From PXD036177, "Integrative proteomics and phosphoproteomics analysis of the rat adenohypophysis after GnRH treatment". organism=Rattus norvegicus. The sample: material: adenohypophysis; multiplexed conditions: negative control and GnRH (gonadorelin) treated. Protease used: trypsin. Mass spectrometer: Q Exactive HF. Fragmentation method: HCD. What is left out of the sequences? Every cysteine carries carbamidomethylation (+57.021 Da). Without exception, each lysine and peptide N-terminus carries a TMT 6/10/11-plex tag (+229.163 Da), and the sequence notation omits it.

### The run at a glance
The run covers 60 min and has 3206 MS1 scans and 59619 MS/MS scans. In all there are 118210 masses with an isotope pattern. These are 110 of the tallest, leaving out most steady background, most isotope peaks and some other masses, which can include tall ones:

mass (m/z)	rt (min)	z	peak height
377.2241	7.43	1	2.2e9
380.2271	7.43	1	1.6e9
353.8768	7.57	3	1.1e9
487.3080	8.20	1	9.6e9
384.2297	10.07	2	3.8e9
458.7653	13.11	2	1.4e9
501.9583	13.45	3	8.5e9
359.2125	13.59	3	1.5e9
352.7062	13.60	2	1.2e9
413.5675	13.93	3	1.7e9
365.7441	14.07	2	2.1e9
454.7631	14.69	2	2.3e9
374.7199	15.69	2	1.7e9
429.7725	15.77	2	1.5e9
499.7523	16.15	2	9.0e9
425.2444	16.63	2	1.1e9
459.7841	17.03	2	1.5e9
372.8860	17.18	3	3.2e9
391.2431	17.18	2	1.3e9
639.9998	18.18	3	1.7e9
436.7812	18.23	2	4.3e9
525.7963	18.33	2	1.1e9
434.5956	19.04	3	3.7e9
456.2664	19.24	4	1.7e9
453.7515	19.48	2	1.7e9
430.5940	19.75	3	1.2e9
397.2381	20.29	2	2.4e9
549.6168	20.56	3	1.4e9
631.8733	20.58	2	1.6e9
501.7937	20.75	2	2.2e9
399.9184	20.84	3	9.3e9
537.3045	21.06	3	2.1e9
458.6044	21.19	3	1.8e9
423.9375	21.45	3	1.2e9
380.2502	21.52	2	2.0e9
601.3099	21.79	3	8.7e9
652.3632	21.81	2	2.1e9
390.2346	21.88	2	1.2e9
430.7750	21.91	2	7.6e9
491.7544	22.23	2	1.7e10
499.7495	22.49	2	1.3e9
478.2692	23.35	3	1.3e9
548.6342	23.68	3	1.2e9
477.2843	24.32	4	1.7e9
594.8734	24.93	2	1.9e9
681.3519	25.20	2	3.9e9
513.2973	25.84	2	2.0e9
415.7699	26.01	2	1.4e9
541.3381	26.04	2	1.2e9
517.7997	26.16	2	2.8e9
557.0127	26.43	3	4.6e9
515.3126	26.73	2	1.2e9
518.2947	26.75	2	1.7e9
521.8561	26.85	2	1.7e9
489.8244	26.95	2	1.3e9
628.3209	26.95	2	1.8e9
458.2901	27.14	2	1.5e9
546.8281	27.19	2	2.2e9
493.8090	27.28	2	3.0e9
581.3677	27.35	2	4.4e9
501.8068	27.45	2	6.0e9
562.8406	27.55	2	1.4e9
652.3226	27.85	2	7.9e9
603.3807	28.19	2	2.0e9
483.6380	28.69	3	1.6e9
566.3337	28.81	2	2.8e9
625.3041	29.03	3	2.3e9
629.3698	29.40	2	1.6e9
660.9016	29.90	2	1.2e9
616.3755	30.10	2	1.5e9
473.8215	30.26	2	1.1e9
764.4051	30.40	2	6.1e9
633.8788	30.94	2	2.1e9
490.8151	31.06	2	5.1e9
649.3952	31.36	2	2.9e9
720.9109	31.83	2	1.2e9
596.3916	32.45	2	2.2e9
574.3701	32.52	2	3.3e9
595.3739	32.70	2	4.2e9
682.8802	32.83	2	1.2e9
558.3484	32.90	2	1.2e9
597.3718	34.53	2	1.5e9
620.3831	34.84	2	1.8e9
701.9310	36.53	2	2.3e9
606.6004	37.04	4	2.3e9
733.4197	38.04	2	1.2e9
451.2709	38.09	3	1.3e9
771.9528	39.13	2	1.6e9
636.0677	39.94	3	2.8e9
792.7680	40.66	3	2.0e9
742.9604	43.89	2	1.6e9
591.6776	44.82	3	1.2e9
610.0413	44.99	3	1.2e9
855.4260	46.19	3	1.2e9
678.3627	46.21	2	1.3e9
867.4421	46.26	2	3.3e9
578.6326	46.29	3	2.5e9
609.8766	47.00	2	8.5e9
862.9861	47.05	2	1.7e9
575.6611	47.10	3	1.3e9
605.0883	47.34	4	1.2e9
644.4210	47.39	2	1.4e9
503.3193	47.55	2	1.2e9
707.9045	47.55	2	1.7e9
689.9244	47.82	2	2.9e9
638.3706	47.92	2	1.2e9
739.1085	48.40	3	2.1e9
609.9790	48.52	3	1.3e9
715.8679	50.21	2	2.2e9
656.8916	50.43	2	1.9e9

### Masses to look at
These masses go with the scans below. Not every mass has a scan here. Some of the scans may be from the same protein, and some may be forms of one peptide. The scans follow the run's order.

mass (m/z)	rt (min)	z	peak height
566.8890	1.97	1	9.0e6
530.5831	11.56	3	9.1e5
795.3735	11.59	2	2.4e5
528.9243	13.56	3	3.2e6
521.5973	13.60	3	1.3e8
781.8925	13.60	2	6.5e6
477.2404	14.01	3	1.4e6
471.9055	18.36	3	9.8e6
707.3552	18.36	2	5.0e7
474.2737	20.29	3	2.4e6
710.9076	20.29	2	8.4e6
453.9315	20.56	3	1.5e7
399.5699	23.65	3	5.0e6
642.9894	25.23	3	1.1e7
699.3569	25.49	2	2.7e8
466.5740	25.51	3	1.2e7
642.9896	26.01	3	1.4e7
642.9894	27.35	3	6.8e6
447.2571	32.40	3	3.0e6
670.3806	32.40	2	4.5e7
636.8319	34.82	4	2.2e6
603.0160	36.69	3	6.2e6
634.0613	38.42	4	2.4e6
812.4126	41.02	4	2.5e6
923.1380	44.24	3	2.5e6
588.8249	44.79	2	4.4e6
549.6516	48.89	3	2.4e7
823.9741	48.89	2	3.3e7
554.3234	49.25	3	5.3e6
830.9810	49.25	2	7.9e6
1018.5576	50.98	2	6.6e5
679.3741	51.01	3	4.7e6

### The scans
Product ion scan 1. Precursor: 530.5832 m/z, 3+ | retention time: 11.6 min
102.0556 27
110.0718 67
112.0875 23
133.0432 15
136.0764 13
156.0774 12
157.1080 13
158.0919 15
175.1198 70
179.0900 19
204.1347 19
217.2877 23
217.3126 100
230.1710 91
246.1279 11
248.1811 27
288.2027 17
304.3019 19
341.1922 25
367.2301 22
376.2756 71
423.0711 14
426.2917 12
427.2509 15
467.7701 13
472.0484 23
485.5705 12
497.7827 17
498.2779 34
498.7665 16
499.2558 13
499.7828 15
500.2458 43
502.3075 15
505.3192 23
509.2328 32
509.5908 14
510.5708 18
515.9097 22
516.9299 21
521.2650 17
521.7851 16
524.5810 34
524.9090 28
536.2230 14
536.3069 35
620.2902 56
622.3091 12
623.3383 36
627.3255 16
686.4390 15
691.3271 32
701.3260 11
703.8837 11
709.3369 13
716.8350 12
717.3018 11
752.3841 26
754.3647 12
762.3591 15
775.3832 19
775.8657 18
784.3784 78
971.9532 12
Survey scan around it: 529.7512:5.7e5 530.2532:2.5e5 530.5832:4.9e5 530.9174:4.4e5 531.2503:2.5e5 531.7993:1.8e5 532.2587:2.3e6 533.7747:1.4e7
Assigned peaks:
y1: 376.2756
y2: 536.3069
y3: 623.3383
y4: 752.3841
b4: 620.2902
b5: 691.3271
b3-CH4SO: 427.2509
b5-CH4SO: 627.3255
p-H2O+++: 524.5810
p-NH3+++: 524.9090
imm E: 102.0556
imm C(cam): 133.0432
tag ion: 230.1710
First choice: GGM[Oxidation]EAM[Oxidation]ESCK - very strong, 99%
Protein: U6 small nuclear RNA (adenine-(43)-N(6))-methyltransferase (Mettl16, D3Z9M1)

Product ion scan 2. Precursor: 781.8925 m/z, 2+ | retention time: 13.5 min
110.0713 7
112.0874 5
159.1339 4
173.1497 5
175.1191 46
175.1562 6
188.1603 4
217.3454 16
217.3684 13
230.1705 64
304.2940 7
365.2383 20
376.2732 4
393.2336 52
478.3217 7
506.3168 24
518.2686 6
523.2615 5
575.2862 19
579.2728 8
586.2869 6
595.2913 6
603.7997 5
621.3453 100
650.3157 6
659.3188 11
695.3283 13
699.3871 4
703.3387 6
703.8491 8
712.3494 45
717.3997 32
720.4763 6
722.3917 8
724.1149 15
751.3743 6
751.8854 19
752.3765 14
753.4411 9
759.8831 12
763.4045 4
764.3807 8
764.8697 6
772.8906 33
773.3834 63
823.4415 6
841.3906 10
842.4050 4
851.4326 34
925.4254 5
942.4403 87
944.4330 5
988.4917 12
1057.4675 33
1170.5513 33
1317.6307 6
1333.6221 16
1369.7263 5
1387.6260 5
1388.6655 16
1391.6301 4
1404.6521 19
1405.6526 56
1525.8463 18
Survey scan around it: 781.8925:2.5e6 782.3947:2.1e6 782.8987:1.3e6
Assigned peaks:
y1: 175.1191
y5: 518.2686
y6: 575.2862
y7: 712.3494
y8: 841.3906
y9: 942.4403
y10: 1057.4675
y11: 1170.5513
b1: 393.2336
b2: 506.3168
b3: 621.3453
b4: 722.3917
b5: 851.4326
b6: 988.4917
b7++: 523.2615
b9++: 595.2913
b10: 1317.6307
b10++: 659.3188
b11: 1388.6655
y7-NH3: 695.3283
b9-H2O++: 586.2869
b10-H2O++: 650.3157
a1: 365.2383
a2: 478.3217
a5: 823.4415
p-H2O++: 772.8906
p-NH3++: 773.3834
imm H: 110.0713
imm R-NH3: 112.0874
tag ion: 230.1705
First choice: YIDTEHGGSQAR - very strong, 99%
Protein: Protein transport protein SEC23 (Sec23a, F7F6X6)

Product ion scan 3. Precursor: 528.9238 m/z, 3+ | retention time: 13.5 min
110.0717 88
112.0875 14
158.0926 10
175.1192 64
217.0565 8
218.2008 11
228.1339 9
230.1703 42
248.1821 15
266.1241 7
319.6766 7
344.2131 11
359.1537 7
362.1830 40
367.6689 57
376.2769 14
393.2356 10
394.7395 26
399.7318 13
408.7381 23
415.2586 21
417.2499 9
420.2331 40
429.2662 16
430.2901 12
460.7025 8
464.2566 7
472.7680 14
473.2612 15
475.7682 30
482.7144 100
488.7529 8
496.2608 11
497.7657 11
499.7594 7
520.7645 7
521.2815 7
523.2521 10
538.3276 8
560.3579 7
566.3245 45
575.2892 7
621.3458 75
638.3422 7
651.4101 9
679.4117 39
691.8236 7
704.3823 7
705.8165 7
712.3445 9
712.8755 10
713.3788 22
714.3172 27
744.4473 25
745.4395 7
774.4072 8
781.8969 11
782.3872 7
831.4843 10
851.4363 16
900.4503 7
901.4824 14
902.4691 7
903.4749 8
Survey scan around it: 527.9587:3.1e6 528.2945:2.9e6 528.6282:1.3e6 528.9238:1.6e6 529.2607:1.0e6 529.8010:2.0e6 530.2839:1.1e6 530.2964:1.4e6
Assigned peaks: nothing assigned
First choice: no peptide assigned

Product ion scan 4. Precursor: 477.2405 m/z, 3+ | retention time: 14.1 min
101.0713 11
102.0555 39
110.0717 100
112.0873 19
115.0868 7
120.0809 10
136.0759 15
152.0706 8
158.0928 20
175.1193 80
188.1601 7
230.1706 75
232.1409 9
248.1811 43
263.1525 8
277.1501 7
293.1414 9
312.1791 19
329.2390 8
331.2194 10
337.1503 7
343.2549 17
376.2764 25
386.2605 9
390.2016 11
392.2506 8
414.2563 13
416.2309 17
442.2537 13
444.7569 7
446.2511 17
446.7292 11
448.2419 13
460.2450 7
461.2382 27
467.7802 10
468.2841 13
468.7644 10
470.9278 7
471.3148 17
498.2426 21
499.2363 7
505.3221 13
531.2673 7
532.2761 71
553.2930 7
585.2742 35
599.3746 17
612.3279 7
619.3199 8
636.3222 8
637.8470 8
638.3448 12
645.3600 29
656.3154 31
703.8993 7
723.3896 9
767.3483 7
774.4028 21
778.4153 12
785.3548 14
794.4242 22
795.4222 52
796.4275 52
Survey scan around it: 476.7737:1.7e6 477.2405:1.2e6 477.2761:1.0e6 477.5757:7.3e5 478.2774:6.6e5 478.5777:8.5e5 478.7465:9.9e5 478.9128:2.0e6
Assigned peaks:
y1: 175.1193
y2: 312.1791
y4: 498.2426
y5: 585.2742
y5++: 293.1414
y6: 656.3154
y7: 785.3548
b1: 390.2016
b2: 461.2382
b3: 532.2761
b4: 645.3600
b5: 774.4028
y1-NH3: 158.0928
y7-H2O: 767.3483
imm E: 102.0555
imm H: 110.0717
imm R-NH3: 112.0873
tag ion: 230.1706
First choice: CAALEASGEHR - very strong, 99%
Protein: Endosialin (Cd248, A6HZ21)

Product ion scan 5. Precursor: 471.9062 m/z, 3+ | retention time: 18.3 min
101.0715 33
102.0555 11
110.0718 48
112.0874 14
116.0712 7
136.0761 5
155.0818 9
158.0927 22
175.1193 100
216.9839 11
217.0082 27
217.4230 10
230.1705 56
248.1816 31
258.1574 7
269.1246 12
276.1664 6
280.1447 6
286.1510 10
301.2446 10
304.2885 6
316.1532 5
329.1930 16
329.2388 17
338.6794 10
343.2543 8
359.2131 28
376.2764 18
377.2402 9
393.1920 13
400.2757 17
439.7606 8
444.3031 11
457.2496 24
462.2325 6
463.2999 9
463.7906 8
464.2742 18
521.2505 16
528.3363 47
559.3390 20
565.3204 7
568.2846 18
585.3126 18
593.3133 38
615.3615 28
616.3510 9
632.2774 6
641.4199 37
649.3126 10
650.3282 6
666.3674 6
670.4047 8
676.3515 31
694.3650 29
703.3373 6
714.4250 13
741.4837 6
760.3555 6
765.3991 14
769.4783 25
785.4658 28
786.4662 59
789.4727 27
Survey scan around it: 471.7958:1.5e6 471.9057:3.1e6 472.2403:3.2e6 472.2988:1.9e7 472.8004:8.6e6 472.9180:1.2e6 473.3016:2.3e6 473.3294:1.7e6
Assigned peaks:
y1: 175.1193
y3: 393.1920
y4: 521.2505
y5: 649.3126
b1: 377.2402
b2: 464.2742
b3: 593.3133
b4: 694.3650
b5: 765.3991
y1-NH3: 158.0927
y2-CH4SO: 258.1574
y3-CH4SO: 329.1930
y4-CH4SO: 457.2496
y5-CH4SO: 585.3126
y5-NH3: 632.2774
b4-H2O: 676.3515
a3: 565.3204
a4: 666.3674
imm Q: 101.0715
imm E: 102.0555
imm R-NH3: 112.0874
tag ion: 230.1705
First choice: FSETAQQAM[Oxidation]R - very strong, 99%
Protein: Lysosomal alpha-glucosidase (Gaa, Q6P7A9)

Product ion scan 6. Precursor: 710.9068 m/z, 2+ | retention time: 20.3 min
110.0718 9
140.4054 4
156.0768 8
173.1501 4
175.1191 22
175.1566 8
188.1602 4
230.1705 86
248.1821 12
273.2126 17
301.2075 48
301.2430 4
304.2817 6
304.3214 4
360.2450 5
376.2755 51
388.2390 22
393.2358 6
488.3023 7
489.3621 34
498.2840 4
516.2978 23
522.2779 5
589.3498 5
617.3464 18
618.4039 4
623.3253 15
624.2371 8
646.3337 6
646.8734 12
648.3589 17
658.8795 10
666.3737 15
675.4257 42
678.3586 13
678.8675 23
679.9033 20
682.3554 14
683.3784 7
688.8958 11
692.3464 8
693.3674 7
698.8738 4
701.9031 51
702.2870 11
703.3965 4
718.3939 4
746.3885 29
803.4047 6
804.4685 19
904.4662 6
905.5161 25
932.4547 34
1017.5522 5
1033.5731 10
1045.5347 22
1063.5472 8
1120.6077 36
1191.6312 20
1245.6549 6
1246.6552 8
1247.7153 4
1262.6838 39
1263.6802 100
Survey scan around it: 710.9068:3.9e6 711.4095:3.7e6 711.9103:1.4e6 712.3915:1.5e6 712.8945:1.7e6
Assigned peaks:
y1: 376.2755
y2: 489.3621
y3: 618.4039
y4: 675.4257
y5: 804.4685
y6: 905.5161
y7: 1033.5731
y8: 1120.6077
b1: 301.2075
b2: 388.2390
b3: 516.2978
b4: 617.3464
b5: 746.3885
b6: 803.4047
b7: 932.4547
b8: 1045.5347
b3-H2O: 498.2840
a1: 273.2126
a2: 360.2450
a3: 488.3023
a4: 589.3498
a5: 718.3939
p-H2O++: 701.9031
tag ion: 230.1705
First choice: ASQTEGELK - very strong, 99%
Protein: BolA family member 3 (Bola3, A0ABK0LLV6)

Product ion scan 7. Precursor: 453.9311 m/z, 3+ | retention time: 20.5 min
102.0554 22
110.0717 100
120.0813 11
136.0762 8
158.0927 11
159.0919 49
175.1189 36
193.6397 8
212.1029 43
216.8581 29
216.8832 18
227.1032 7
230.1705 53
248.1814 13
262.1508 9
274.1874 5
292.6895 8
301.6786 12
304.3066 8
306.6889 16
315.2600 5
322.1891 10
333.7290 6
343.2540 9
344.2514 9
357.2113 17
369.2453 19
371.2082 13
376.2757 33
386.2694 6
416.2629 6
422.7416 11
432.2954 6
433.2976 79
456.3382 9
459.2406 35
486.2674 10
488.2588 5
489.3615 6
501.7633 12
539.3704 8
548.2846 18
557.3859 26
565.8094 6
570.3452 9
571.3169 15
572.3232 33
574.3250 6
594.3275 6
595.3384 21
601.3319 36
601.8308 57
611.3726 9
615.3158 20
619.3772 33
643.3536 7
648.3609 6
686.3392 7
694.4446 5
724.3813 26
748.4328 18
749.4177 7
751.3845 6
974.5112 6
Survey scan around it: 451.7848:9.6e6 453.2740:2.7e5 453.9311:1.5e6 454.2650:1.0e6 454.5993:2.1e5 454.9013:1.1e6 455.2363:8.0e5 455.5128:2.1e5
Assigned peaks:
y1: 376.2757
y2: 433.2976
y3: 619.3772
y6: 974.5112
b1: 386.2694
b1++: 193.6397
b3++: 306.6889
b4++: 371.2082
y3-NH3++: 301.6786
b3-NH3: 595.3384
b4-NH3: 724.3813
imm E: 102.0554
imm W: 159.0919
tag ion: 230.1705
First choice: RPEEWGK - very strong, 98%
Protein: Vacuolar protein-sorting-associated protein 25 (Vps25, P0C0A1)

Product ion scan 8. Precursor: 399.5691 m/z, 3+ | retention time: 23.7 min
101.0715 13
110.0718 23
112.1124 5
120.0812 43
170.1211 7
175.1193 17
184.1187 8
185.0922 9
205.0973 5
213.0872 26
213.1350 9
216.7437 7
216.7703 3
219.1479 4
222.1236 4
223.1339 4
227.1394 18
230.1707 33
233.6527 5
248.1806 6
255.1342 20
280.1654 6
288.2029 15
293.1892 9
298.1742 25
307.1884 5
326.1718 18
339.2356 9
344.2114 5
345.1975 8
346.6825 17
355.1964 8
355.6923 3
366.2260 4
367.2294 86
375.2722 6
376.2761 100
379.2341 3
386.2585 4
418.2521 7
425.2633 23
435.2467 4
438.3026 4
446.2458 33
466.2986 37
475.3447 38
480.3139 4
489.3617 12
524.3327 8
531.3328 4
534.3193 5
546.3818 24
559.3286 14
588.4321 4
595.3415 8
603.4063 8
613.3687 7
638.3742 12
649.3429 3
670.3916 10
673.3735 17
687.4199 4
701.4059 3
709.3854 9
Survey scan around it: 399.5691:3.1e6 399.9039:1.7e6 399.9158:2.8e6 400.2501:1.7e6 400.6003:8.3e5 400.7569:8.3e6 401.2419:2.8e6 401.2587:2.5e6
Assigned peaks:
y1: 175.1193
y2: 288.2029
y3: 425.2633
y3++: 213.1350
y4: 524.3327
y5: 638.3742
b1: 345.1975
b2: 446.2458
b3: 559.3286
b4: 673.3735
a2: 418.2521
a3: 531.3328
imm H: 110.0718
tag ion: 230.1707
First choice: DTINVHLR - very strong, 99%
Protein: Lysosomal alpha-glucosidase (Gaa, Q6P7A9)

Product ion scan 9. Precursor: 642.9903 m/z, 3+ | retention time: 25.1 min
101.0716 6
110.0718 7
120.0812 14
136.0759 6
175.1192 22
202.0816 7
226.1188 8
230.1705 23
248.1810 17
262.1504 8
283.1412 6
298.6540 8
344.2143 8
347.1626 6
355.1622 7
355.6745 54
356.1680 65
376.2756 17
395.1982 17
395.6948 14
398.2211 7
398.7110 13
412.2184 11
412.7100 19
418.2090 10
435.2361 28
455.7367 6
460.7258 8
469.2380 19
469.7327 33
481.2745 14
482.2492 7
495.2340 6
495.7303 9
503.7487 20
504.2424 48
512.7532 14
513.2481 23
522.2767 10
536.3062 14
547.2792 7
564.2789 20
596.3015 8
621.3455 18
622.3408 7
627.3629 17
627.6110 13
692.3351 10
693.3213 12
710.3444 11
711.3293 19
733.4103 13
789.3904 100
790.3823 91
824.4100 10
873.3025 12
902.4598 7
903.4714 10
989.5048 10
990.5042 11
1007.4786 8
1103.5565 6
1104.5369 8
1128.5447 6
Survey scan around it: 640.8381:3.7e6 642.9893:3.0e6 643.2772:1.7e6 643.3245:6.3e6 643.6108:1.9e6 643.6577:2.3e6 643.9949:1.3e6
Assigned peaks:
y1: 175.1192
y3: 435.2361
y4: 564.2789
y5: 692.3351
y6: 789.3904
y6++: 395.1982
y8: 989.5048
y9: 1103.5565
b1: 344.2143
b2: 481.2745
b3: 596.3015
b3++: 298.6540
b4: 711.3293
b4++: 356.1680
b5: 824.4100
b5++: 412.7100
b6++: 469.7327
b7++: 513.2481
y3-NH3: 418.2090
b4-H2O: 693.3213
b4-H2O++: 347.1626
b6-H2O++: 460.7258
b7-H2O: 1007.4786
b7-H2O++: 504.2424
internal-NS: 202.0816
internal-PQ: 226.1188
internal-PQE: 355.1622
internal-NSLP: 412.2184
imm Q: 101.0716
imm H: 110.0718
imm Y: 136.0759
tag ion: 230.1705
y8 13C: 990.5042
First choice: NHN[Deamidated]DLNSLPQEPYR - very strong, 98%
Protein: Lysosomal alpha-glucosidase (Gaa, Q6P7A9)

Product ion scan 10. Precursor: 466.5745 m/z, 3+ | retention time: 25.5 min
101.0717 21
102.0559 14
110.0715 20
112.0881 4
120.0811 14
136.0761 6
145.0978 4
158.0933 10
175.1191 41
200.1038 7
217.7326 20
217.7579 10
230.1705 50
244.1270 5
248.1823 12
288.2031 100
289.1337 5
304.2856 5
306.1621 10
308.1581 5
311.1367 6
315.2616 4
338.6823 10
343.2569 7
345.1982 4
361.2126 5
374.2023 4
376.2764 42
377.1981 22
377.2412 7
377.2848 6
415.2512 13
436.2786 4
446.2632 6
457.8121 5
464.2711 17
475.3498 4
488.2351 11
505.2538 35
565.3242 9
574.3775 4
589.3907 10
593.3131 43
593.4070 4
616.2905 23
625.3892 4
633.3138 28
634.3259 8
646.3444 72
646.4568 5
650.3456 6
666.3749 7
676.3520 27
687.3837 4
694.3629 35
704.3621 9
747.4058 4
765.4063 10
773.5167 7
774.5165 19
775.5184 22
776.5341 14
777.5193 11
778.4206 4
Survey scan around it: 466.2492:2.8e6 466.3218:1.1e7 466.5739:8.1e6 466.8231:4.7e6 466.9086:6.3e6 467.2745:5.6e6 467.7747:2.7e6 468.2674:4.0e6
Compared with scan 5, the neutral mass is about 16.00 Da lighter. Recurring here: scan 5's b1, b2, b3, b4, b5 and y1. Moved by the same mass: scan 5's y3 to 377.1981, y4 to 505.2538, y5 to 633.3138.
Assigned peaks:
y1: 175.1191
y2: 306.1621
y3: 377.1981
y4: 505.2538
y5: 633.3138
y6: 704.3621
b1: 377.2412
b2: 464.2711
b3: 593.3131
b4: 694.3629
b5: 765.4063
y1-NH3: 158.0933
y2-NH3: 289.1337
y4-NH3: 488.2351
y5-NH3: 616.2905
b2-H2O: 446.2632
b4-H2O: 676.3520
a2: 436.2786
a3: 565.3242
imm Q: 101.0717
imm E: 102.0559
imm R-NH3: 112.0881
imm F: 120.0811
tag ion: 230.1705
First choice: FSETAQQAMR - very strong, 99%
Protein: Lysosomal alpha-glucosidase (Gaa, Q6P7A9)

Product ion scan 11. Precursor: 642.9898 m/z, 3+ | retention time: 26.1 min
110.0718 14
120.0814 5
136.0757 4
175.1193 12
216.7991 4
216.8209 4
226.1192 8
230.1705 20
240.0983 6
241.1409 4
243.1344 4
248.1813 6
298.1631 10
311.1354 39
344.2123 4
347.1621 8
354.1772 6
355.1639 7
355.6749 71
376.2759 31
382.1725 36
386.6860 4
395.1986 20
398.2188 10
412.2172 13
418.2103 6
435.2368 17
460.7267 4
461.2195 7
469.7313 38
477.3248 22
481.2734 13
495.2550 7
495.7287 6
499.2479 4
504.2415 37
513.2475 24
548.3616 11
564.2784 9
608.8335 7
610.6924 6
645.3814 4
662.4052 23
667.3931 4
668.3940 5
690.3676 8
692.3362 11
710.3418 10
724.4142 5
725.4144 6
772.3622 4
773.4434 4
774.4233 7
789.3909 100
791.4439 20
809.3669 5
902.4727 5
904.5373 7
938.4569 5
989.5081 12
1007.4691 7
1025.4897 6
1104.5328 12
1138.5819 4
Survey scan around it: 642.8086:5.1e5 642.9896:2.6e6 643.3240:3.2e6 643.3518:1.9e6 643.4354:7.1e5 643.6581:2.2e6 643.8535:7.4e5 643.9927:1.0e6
Same precursor as scan 9. A modification may sit on another residue here, which would move the fragments between the two sites. The peaks in common include that scan's b7++, y1, y3, y4, y5, y6, y6++ and y8.
Assigned peaks:
y1: 175.1193
y3: 435.2368
y4: 564.2784
y5: 692.3362
y6: 789.3909
y6++: 395.1986
y7: 902.4727
y8: 989.5081
y8++: 495.2550
y9: 1104.5328
b1: 344.2123
b2: 481.2734
b2++: 241.1409
b3++: 298.1631
b4: 710.3418
b4++: 355.6749
b5++: 412.2172
b6: 938.4569
b6++: 469.7313
b7: 1025.4897
b7++: 513.2475
b8: 1138.5819
y3-NH3: 418.2103
y6-NH3: 772.3622
y6-NH3++: 386.6860
b4-NH3++: 347.1621
b6-H2O++: 460.7267
b6-NH3++: 461.2195
b7-H2O: 1007.4691
b7-H2O++: 504.2415
internal-PQ: 226.1192
internal-PQE: 355.1639
imm H: 110.0718
imm Y: 136.0757
tag ion: 230.1705
First choice: NHNDLN[Deamidated]SLPQEPYR - very strong, 99%
Protein: Lysosomal alpha-glucosidase (Gaa, Q6P7A9)

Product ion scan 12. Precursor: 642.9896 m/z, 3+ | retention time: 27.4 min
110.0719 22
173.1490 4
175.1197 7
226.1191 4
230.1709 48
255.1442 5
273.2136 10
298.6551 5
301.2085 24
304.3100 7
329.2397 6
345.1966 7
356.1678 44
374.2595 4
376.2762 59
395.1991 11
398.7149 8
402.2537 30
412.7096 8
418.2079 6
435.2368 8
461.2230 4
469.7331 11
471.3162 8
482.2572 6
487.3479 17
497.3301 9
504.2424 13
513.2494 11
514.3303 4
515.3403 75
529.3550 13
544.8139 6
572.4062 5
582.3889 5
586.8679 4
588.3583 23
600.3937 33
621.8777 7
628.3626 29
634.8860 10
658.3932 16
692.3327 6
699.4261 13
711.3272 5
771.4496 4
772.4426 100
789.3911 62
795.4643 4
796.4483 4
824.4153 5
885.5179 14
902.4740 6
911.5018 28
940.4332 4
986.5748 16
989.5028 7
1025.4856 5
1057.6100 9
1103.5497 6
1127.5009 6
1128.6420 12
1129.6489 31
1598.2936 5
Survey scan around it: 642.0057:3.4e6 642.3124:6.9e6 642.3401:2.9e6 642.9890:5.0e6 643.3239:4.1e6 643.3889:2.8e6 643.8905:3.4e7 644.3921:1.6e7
Same precursor as scan 11. A modification may sit on another residue here, which would move the fragments between the two sites. Shared peaks include scan 11's b7++, y1, y3, y5, y6, y6++, y7 and y8.
Assigned peaks:
y1: 175.1197
y3: 435.2368
y5: 692.3327
y6: 789.3911
y6++: 395.1991
y7: 902.4740
y8: 989.5028
y9: 1103.5497
b1: 345.1966
b2: 482.2572
b3++: 298.6551
b4: 711.3272
b4++: 356.1678
b5: 824.4153
b5++: 412.7096
b6++: 469.7331
b7: 1025.4856
b7++: 513.2494
y3-NH3: 418.2079
b6-NH3++: 461.2230
b7-H2O++: 504.2424
imm H: 110.0719
tag ion: 230.1709
First choice: N[Deamidated]HNDLNSLPQEPYR - very strong, 99%
Protein: Lysosomal alpha-glucosidase (Gaa, Q6P7A9)

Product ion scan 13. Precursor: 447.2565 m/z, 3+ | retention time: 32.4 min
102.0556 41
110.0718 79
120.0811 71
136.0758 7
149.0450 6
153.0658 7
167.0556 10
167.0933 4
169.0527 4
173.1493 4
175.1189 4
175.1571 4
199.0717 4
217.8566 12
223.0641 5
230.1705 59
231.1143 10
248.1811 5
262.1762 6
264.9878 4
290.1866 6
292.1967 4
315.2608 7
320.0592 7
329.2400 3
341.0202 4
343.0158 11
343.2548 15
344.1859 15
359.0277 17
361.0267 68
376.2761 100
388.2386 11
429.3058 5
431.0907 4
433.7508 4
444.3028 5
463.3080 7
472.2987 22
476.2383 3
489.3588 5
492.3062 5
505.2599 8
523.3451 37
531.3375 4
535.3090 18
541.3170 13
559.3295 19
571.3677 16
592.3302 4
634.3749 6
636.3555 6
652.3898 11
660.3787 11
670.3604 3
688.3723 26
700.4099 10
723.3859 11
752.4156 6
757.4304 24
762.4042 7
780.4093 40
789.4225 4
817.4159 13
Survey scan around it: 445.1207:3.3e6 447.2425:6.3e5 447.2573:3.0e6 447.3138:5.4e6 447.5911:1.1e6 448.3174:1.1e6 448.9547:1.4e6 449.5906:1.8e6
Assigned peaks:
y1: 376.2761
y2: 523.3451
y2++: 262.1762
y3: 652.3898
b1: 343.2548
b2: 472.2987
b3: 559.3295
b4: 688.3723
b5: 817.4159
y3-H2O: 634.3749
b3-H2O: 541.3170
b4-H2O: 670.3604
a1: 315.2608
a2: 444.3028
a3: 531.3375
a4: 660.3787
a5: 789.4225
imm E: 102.0556
imm F: 120.0811
tag ion: 230.1705
First choice: IESEEFK - very strong, 98%
Protein: BolA family member 3 (Bola3, A0ABK0LLV6)

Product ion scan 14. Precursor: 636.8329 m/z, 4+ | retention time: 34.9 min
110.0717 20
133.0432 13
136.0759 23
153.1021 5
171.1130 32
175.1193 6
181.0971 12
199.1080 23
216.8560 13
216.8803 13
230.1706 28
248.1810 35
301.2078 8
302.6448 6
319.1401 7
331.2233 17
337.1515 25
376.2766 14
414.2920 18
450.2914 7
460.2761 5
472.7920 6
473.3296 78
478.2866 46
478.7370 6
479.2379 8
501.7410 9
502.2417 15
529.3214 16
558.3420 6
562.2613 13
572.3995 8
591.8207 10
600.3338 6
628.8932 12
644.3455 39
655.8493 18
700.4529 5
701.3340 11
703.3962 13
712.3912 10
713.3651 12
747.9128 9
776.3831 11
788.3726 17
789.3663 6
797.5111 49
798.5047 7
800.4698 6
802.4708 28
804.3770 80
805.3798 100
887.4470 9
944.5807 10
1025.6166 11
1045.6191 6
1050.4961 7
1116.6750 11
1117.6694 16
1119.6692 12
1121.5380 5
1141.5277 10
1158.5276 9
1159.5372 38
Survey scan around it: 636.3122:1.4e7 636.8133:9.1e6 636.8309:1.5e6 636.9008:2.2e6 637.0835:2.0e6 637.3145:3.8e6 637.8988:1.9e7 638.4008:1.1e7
Assigned peaks:
y1: 175.1193
y4++: 302.6448
y5: 701.3340
y6: 788.3726
y7: 887.4470
y8: 1050.4961
y9: 1121.5380
b1: 301.2078
b2: 414.2920
b4: 558.3420
b10++: 591.8207
b11++: 655.8493
b12++: 712.3912
b13++: 747.9128
b12-H2O++: 703.3962
a3: 473.3296
imm H: 110.0717
imm Y: 136.0759
tag ion: 230.1706
First choice: AISGHTGTIDQLAYVSPHEYR - very strong, 99%
Protein: F-box and WD-40 domain protein 17 (Fbxw17, D3Z9G1)

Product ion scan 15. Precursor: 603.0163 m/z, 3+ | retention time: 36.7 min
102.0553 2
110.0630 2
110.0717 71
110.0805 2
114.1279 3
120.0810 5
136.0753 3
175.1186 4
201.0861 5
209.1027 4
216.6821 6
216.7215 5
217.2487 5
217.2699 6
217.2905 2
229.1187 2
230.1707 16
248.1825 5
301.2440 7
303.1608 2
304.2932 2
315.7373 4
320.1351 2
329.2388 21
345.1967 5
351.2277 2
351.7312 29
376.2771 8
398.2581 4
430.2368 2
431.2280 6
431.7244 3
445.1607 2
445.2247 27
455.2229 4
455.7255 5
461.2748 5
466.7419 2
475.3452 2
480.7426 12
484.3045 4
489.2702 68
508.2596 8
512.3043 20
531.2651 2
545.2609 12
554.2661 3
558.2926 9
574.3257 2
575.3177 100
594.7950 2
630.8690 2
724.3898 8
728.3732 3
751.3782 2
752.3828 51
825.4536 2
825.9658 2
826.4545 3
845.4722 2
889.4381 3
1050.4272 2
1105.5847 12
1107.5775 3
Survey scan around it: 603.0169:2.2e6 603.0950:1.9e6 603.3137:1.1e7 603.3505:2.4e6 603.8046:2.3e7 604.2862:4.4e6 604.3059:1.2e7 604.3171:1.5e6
Assigned peaks:
y1: 175.1186
y7: 845.4722
y9: 1105.5847
b2++: 351.7312
b6++: 574.3257
b7++: 630.8690
imm Y: 136.0753
tag ion: 230.1707
First choice: KDPYANLMLQR - strong, 90%
Protein: Protein PAT1 homolog 1 (Patl1, B5DF93)

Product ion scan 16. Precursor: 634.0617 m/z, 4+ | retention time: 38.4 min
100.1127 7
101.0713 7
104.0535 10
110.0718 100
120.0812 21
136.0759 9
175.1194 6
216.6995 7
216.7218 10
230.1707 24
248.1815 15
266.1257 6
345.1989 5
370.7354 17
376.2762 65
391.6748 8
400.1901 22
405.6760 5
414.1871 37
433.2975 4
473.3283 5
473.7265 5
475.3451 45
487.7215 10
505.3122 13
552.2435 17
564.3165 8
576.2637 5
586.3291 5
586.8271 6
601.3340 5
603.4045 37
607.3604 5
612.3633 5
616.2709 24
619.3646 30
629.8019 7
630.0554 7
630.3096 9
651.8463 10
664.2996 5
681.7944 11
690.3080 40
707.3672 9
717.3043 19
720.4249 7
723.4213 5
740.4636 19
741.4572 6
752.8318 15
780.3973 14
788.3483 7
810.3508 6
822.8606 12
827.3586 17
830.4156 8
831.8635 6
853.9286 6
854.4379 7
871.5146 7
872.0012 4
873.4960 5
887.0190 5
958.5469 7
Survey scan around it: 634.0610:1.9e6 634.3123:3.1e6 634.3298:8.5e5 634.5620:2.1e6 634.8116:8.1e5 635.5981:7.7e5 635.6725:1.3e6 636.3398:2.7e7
Assigned peaks:
y1: 376.2762
y2: 475.3451
y3: 603.4045
y4: 740.4636
y4++: 370.7354
y6: 958.5469
y9++: 586.3291
y10++: 651.8463
y12++: 780.3973
y13++: 853.9286
b1: 345.1989
b3: 576.2637
b4: 690.3080
b5: 827.3586
b5++: 414.1871
b6++: 487.7215
b7++: 552.2435
b8++: 616.2709
b9++: 681.7944
b10++: 717.3043
b11++: 752.8318
b12++: 788.3483
b13++: 831.8635
y11-NH3++: 707.3672
b5-NH3: 810.3508
b5-NH3++: 405.6760
b13-H2O++: 822.8606
p-NH3++++: 629.8019
internal-HQ: 266.1257
imm Q: 101.0713
imm M: 104.0535
imm H: 110.0718
imm F: 120.0812
tag ion: 230.1707
y9++ 13C: 586.8271
p-NH3++++ 13C: 630.0554
p-NH3++++ 13C2: 630.3096
y13++ 13C: 854.4379
First choice: DCANHFEQMAAASMHQVK - very strong, 99%
Protein: Sulfhydryl oxidase 1 (Qsox1, Q6IUU3)

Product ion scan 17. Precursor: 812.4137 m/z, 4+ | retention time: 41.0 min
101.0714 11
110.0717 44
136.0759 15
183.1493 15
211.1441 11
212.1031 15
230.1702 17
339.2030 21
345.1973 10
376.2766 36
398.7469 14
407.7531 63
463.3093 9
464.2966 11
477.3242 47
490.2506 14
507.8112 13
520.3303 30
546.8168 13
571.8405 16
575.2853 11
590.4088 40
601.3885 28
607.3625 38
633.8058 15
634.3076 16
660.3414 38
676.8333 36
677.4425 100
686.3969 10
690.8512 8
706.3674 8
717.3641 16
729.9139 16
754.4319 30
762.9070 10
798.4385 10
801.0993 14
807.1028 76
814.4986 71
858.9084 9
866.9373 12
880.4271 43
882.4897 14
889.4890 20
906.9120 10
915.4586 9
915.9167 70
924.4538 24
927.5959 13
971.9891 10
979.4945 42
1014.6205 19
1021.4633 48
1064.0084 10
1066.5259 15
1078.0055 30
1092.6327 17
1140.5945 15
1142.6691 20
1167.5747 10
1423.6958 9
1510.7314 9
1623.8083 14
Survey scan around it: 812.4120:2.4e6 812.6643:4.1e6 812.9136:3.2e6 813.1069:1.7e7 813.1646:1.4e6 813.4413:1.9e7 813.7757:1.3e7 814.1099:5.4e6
Assigned peaks:
y1: 376.2766
y2: 463.3093
y3: 520.3303
y4: 607.3625
y5: 754.4319
y6: 882.4897
y8: 1092.6327
y8++: 546.8168
b14++: 915.9167
b16++: 1021.4633
b17++: 1078.0055
b14-H2O++: 906.9120
p++: 1623.8083
internal-PIQ: 339.2030
imm Q: 101.0714
tag ion: 230.1702
First choice: SPVQSADREEEEEDPNLPIQFSGSK - strong, 90%
Protein: Ubiquinol-cytochrome c reductase complex assembly factor 4 (Uqcc4, D4ACY1)

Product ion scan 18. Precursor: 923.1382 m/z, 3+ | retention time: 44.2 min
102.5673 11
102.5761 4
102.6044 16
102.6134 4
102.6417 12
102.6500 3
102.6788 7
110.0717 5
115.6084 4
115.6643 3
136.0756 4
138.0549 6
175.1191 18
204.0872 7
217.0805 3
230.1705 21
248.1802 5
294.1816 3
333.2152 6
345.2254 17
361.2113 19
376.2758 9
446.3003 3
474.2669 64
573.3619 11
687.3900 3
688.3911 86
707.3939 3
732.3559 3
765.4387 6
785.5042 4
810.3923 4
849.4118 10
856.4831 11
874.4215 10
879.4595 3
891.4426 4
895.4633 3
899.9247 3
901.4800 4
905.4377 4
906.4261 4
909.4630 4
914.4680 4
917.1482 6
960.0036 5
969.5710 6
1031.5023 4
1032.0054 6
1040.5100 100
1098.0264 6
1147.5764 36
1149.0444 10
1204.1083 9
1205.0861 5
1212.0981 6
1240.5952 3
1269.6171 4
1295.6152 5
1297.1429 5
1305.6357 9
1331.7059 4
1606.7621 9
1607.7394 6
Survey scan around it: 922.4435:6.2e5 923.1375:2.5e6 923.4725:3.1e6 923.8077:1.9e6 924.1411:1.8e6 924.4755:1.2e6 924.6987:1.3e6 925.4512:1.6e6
Assigned peaks:
y1: 175.1191
y3: 345.2254
y4: 474.2669
y7: 849.4118
y17++: 899.9247
y20++: 1040.5100
y21++: 1098.0264
y23++: 1204.1083
b1: 361.2113
b3: 573.3619
b4: 688.3911
b6: 856.4831
b7: 969.5710
b17++: 960.0036
b20++: 1147.5764
b21++: 1212.0981
b22++: 1240.5952
b23++: 1297.1429
y11-NH3: 1295.6152
y13-NH3++: 732.3559
y15-H2O: 1606.7621
y15-NH3: 1607.7394
y20-H2O++: 1031.5023
y20-NH3++: 1032.0054
a1: 333.2152
a2: 446.3003
p-H2O+++: 917.1482
imm Y: 136.0756
tag ion: 230.1705
First choice: MIVDPAISSSGPAGSYRPYDEGLR - strong, 90%
Protein: Lysosomal alpha-glucosidase (Gaa, Q6P7A9)

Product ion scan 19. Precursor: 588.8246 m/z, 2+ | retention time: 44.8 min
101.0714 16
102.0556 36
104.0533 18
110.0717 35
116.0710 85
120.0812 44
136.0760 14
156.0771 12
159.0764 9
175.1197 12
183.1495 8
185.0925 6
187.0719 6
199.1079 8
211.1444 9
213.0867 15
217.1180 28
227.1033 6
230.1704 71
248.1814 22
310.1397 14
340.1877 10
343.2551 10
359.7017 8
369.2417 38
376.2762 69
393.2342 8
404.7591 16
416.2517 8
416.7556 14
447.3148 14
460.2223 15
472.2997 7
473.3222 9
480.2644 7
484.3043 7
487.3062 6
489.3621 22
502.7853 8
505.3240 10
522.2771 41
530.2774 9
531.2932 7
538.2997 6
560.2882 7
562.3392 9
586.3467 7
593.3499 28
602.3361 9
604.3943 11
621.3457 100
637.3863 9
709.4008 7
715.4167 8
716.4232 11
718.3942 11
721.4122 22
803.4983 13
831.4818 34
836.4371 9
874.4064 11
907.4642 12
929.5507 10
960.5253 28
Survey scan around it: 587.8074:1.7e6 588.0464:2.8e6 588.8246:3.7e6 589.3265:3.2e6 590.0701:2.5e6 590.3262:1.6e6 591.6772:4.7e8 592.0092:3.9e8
Assigned peaks:
y1: 116.0710
y2: 217.1180
b1: 393.2342
b2: 522.2771
b3: 621.3457
b4: 718.3942
b5: 831.4818
b6: 960.5253
y2-H2O: 199.1079
a3: 593.3499
internal-PLE: 340.1877
imm E: 102.0556
imm Y: 136.0760
tag ion: 230.1704
First choice: YEVPLETP - very strong, 99%
Protein: Lysosomal alpha-glucosidase (Gaa, Q6P7A9)

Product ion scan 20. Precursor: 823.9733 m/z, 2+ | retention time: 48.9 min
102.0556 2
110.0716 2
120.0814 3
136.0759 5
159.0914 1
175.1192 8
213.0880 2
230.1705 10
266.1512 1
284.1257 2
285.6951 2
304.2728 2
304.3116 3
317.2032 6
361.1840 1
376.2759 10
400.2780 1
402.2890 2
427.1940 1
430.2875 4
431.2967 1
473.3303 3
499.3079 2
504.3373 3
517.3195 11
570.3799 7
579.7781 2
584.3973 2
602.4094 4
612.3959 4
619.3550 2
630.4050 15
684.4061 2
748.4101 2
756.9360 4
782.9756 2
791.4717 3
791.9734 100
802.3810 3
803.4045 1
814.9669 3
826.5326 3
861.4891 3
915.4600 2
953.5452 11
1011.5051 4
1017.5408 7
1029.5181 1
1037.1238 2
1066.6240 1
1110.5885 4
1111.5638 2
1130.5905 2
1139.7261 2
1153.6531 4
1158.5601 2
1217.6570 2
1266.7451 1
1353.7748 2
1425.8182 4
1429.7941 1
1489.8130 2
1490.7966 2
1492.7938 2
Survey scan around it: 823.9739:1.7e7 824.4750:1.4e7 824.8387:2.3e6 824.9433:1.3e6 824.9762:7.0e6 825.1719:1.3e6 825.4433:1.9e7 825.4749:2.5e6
Assigned peaks:
y1: 175.1192
y3: 361.1840
y9: 1017.5408
y11: 1217.6570
b1: 317.2032
b2: 430.2875
b3: 517.3195
b4: 630.4050
b6: 826.5326
b9: 1139.7261
y7-H2O: 803.4045
y9-CH4SO: 953.5452
y10-CH4SO: 1066.6240
y11-CH4SO: 1153.6531
y12-CH4SO: 1266.7451
b3-H2O: 499.3079
b4-H2O: 612.3959
a2: 402.2890
a4: 602.4094
p-CH4SO++: 791.9734
p-H2O++: 814.9669
imm E: 102.0556
tag ion: 230.1705
First choice: SLSIPVSLLM[Oxidation]GER - very strong, 99%
Protein: Lysosomal alpha-glucosidase (Gaa, Q6P7A9)

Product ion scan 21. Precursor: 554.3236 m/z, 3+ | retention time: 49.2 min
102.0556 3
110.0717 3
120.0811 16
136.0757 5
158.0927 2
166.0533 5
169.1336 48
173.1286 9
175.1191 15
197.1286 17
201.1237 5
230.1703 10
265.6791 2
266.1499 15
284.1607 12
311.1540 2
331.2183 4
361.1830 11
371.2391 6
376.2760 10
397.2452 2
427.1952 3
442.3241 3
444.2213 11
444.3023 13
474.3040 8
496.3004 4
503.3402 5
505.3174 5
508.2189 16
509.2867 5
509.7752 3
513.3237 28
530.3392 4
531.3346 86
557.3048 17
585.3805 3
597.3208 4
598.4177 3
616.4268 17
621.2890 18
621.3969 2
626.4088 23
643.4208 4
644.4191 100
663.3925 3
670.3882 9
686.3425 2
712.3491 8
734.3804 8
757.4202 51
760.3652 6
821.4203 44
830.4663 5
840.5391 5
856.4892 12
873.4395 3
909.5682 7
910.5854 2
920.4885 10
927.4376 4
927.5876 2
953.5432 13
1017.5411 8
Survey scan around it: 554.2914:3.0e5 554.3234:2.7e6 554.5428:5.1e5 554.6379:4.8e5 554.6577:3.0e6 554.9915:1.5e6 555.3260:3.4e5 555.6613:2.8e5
Assigned peaks:
y1: 175.1191
y3: 361.1830
y4: 508.2189
y5++: 311.1540
y6: 734.3804
y7: 821.4203
y8: 920.4885
y9: 1017.5411
b1: 331.2183
b2: 444.3023
b3: 531.3346
b4: 644.4191
b6: 840.5391
y1-NH3: 158.0927
y4-CH4SO: 444.2213
y6-CH4SO: 670.3882
y7-CH4SO: 757.4202
y8-CH4SO: 856.4892
y9-CH4SO: 953.5432
y10-NH3++: 557.3048
b3-H2O: 513.3237
b4-H2O: 626.4088
b7-H2O: 909.5682
a3: 503.3402
a4: 616.4268
internal-PV-CO: 169.1336
internal-LS-CO: 173.1286
internal-PV: 197.1286
internal-LS: 201.1237
internal-PVS-H2O: 266.1499
internal-PVS: 284.1607
internal-SIPV: 397.2452
imm E: 102.0556
tag ion: 230.1703
First choice: TLSIPVSLLM[Oxidation]GER - very strong, 99%
Protein: a variant or close relative of Lysosomal alpha-glucosidase (Gaa, Q6P7A9)

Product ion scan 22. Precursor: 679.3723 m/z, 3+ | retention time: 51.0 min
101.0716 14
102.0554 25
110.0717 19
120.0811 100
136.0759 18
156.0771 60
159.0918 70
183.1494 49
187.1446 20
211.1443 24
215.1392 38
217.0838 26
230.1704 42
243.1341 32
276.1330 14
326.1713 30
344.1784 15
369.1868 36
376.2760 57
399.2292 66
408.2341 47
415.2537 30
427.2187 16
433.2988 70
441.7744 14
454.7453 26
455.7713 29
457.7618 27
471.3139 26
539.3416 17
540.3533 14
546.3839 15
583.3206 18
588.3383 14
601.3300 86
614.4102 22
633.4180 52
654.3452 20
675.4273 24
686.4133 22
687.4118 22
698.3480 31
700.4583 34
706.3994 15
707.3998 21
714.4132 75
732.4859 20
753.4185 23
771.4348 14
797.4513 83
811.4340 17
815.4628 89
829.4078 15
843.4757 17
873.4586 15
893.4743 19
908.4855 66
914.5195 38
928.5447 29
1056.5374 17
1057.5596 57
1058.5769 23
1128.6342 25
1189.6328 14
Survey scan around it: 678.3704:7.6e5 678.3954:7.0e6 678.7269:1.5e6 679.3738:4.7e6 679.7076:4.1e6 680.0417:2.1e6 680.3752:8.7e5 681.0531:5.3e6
Assigned peaks:
y1: 156.0771
y3: 369.1868
y5: 583.3206
y6: 698.3480
y7: 811.4340
y8: 908.4855
y8++: 454.7453
b2: 415.2537
b3: 601.3300
b4: 714.4132
b5: 815.4628
b6: 928.5447
b8: 1128.6342
b5-H2O: 797.4513
internal-PLD: 326.1713
internal-PLDT: 427.2187
internal-PLDTIN: 654.3452
imm Q: 101.0716
imm E: 102.0554
imm H: 110.0717
imm W: 159.0918
tag ion: 230.1704
First choice: GQWLTLEAPLDTINVH - very strong, 99%
Protein: Lysosomal alpha-glucosidase (Gaa, Q6P7A9)

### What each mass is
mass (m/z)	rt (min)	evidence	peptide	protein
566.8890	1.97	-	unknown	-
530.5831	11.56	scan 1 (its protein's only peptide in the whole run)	GGM[Oxidation]EAM[Oxidation]ESCK	Mettl16 (rests on one peptide)
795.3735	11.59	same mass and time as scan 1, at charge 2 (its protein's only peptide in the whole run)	GGM[Oxidation]EAM[Oxidation]ESCK	Mettl16 (rests on one peptide)
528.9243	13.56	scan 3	unknown	-
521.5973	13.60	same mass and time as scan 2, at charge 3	YIDTEHGGSQAR	Sec23a
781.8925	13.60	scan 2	YIDTEHGGSQAR	Sec23a
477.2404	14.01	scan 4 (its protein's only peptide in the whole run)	CAALEASGEHR	Cd248 (rests on one peptide)
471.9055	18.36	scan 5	FSETAQQAM[Oxidation]R	Gaa
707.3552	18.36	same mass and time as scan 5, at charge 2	FSETAQQAM[Oxidation]R	Gaa
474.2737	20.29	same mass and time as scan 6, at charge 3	ASQTEGELK	Bola3
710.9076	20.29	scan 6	ASQTEGELK	Bola3
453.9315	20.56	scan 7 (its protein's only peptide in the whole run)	RPEEWGK	Vps25 (rests on one peptide)
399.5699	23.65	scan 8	DTINVHLR	Gaa
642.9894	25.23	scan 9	NHN[Deamidated]DLNSLPQEPYR	Gaa
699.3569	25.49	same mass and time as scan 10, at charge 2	FSETAQQAMR	Gaa
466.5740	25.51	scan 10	FSETAQQAMR	Gaa
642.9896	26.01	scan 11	NHNDLN[Deamidated]SLPQEPYR	Gaa
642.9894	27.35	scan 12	N[Deamidated]HNDLNSLPQEPYR	Gaa
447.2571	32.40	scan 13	IESEEFK	Bola3
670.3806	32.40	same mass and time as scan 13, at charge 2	IESEEFK	Bola3
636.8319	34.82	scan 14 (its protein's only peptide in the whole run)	AISGHTGTIDQLAYVSPHEYR	Fbxw17 (rests on one peptide)
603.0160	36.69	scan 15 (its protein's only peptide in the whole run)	KDPYANLMLQR	Patl1 (rests on one peptide)
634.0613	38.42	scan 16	DCANHFEQMAAASMHQVK	Qsox1
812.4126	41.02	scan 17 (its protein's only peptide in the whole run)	SPVQSADREEEEEDPNLPIQFSGSK	Uqcc4 (rests on one peptide)
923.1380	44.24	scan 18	MIVDPAISSSGPAGSYRPYDEGLR	Gaa
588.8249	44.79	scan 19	YEVPLETP	Gaa
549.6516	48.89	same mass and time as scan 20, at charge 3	SLSIPVSLLM[Oxidation]GER	Gaa
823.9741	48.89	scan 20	SLSIPVSLLM[Oxidation]GER	Gaa
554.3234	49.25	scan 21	TLSIPVSLLM[Oxidation]GER	a variant or close relative of Gaa
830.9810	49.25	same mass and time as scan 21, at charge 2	TLSIPVSLLM[Oxidation]GER	a variant or close relative of Gaa
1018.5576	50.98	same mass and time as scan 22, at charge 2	GQWLTLEAPLDTINVH	Gaa
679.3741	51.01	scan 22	GQWLTLEAPLDTINVH	Gaa

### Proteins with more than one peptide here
- Scans 5, 8, 9, 10, 11, 12, 18, 19, 20, 21 and 22: 8 peptides of Lysosomal alpha-glucosidase (Gaa, Q6P7A9) or of its close relatives.
- Scans 6 and 13: 2 peptides of BolA family member 3 (Bola3, A0ABK0LLV6). These scans cover residues 114-122 and 154-160 of its 194 residues.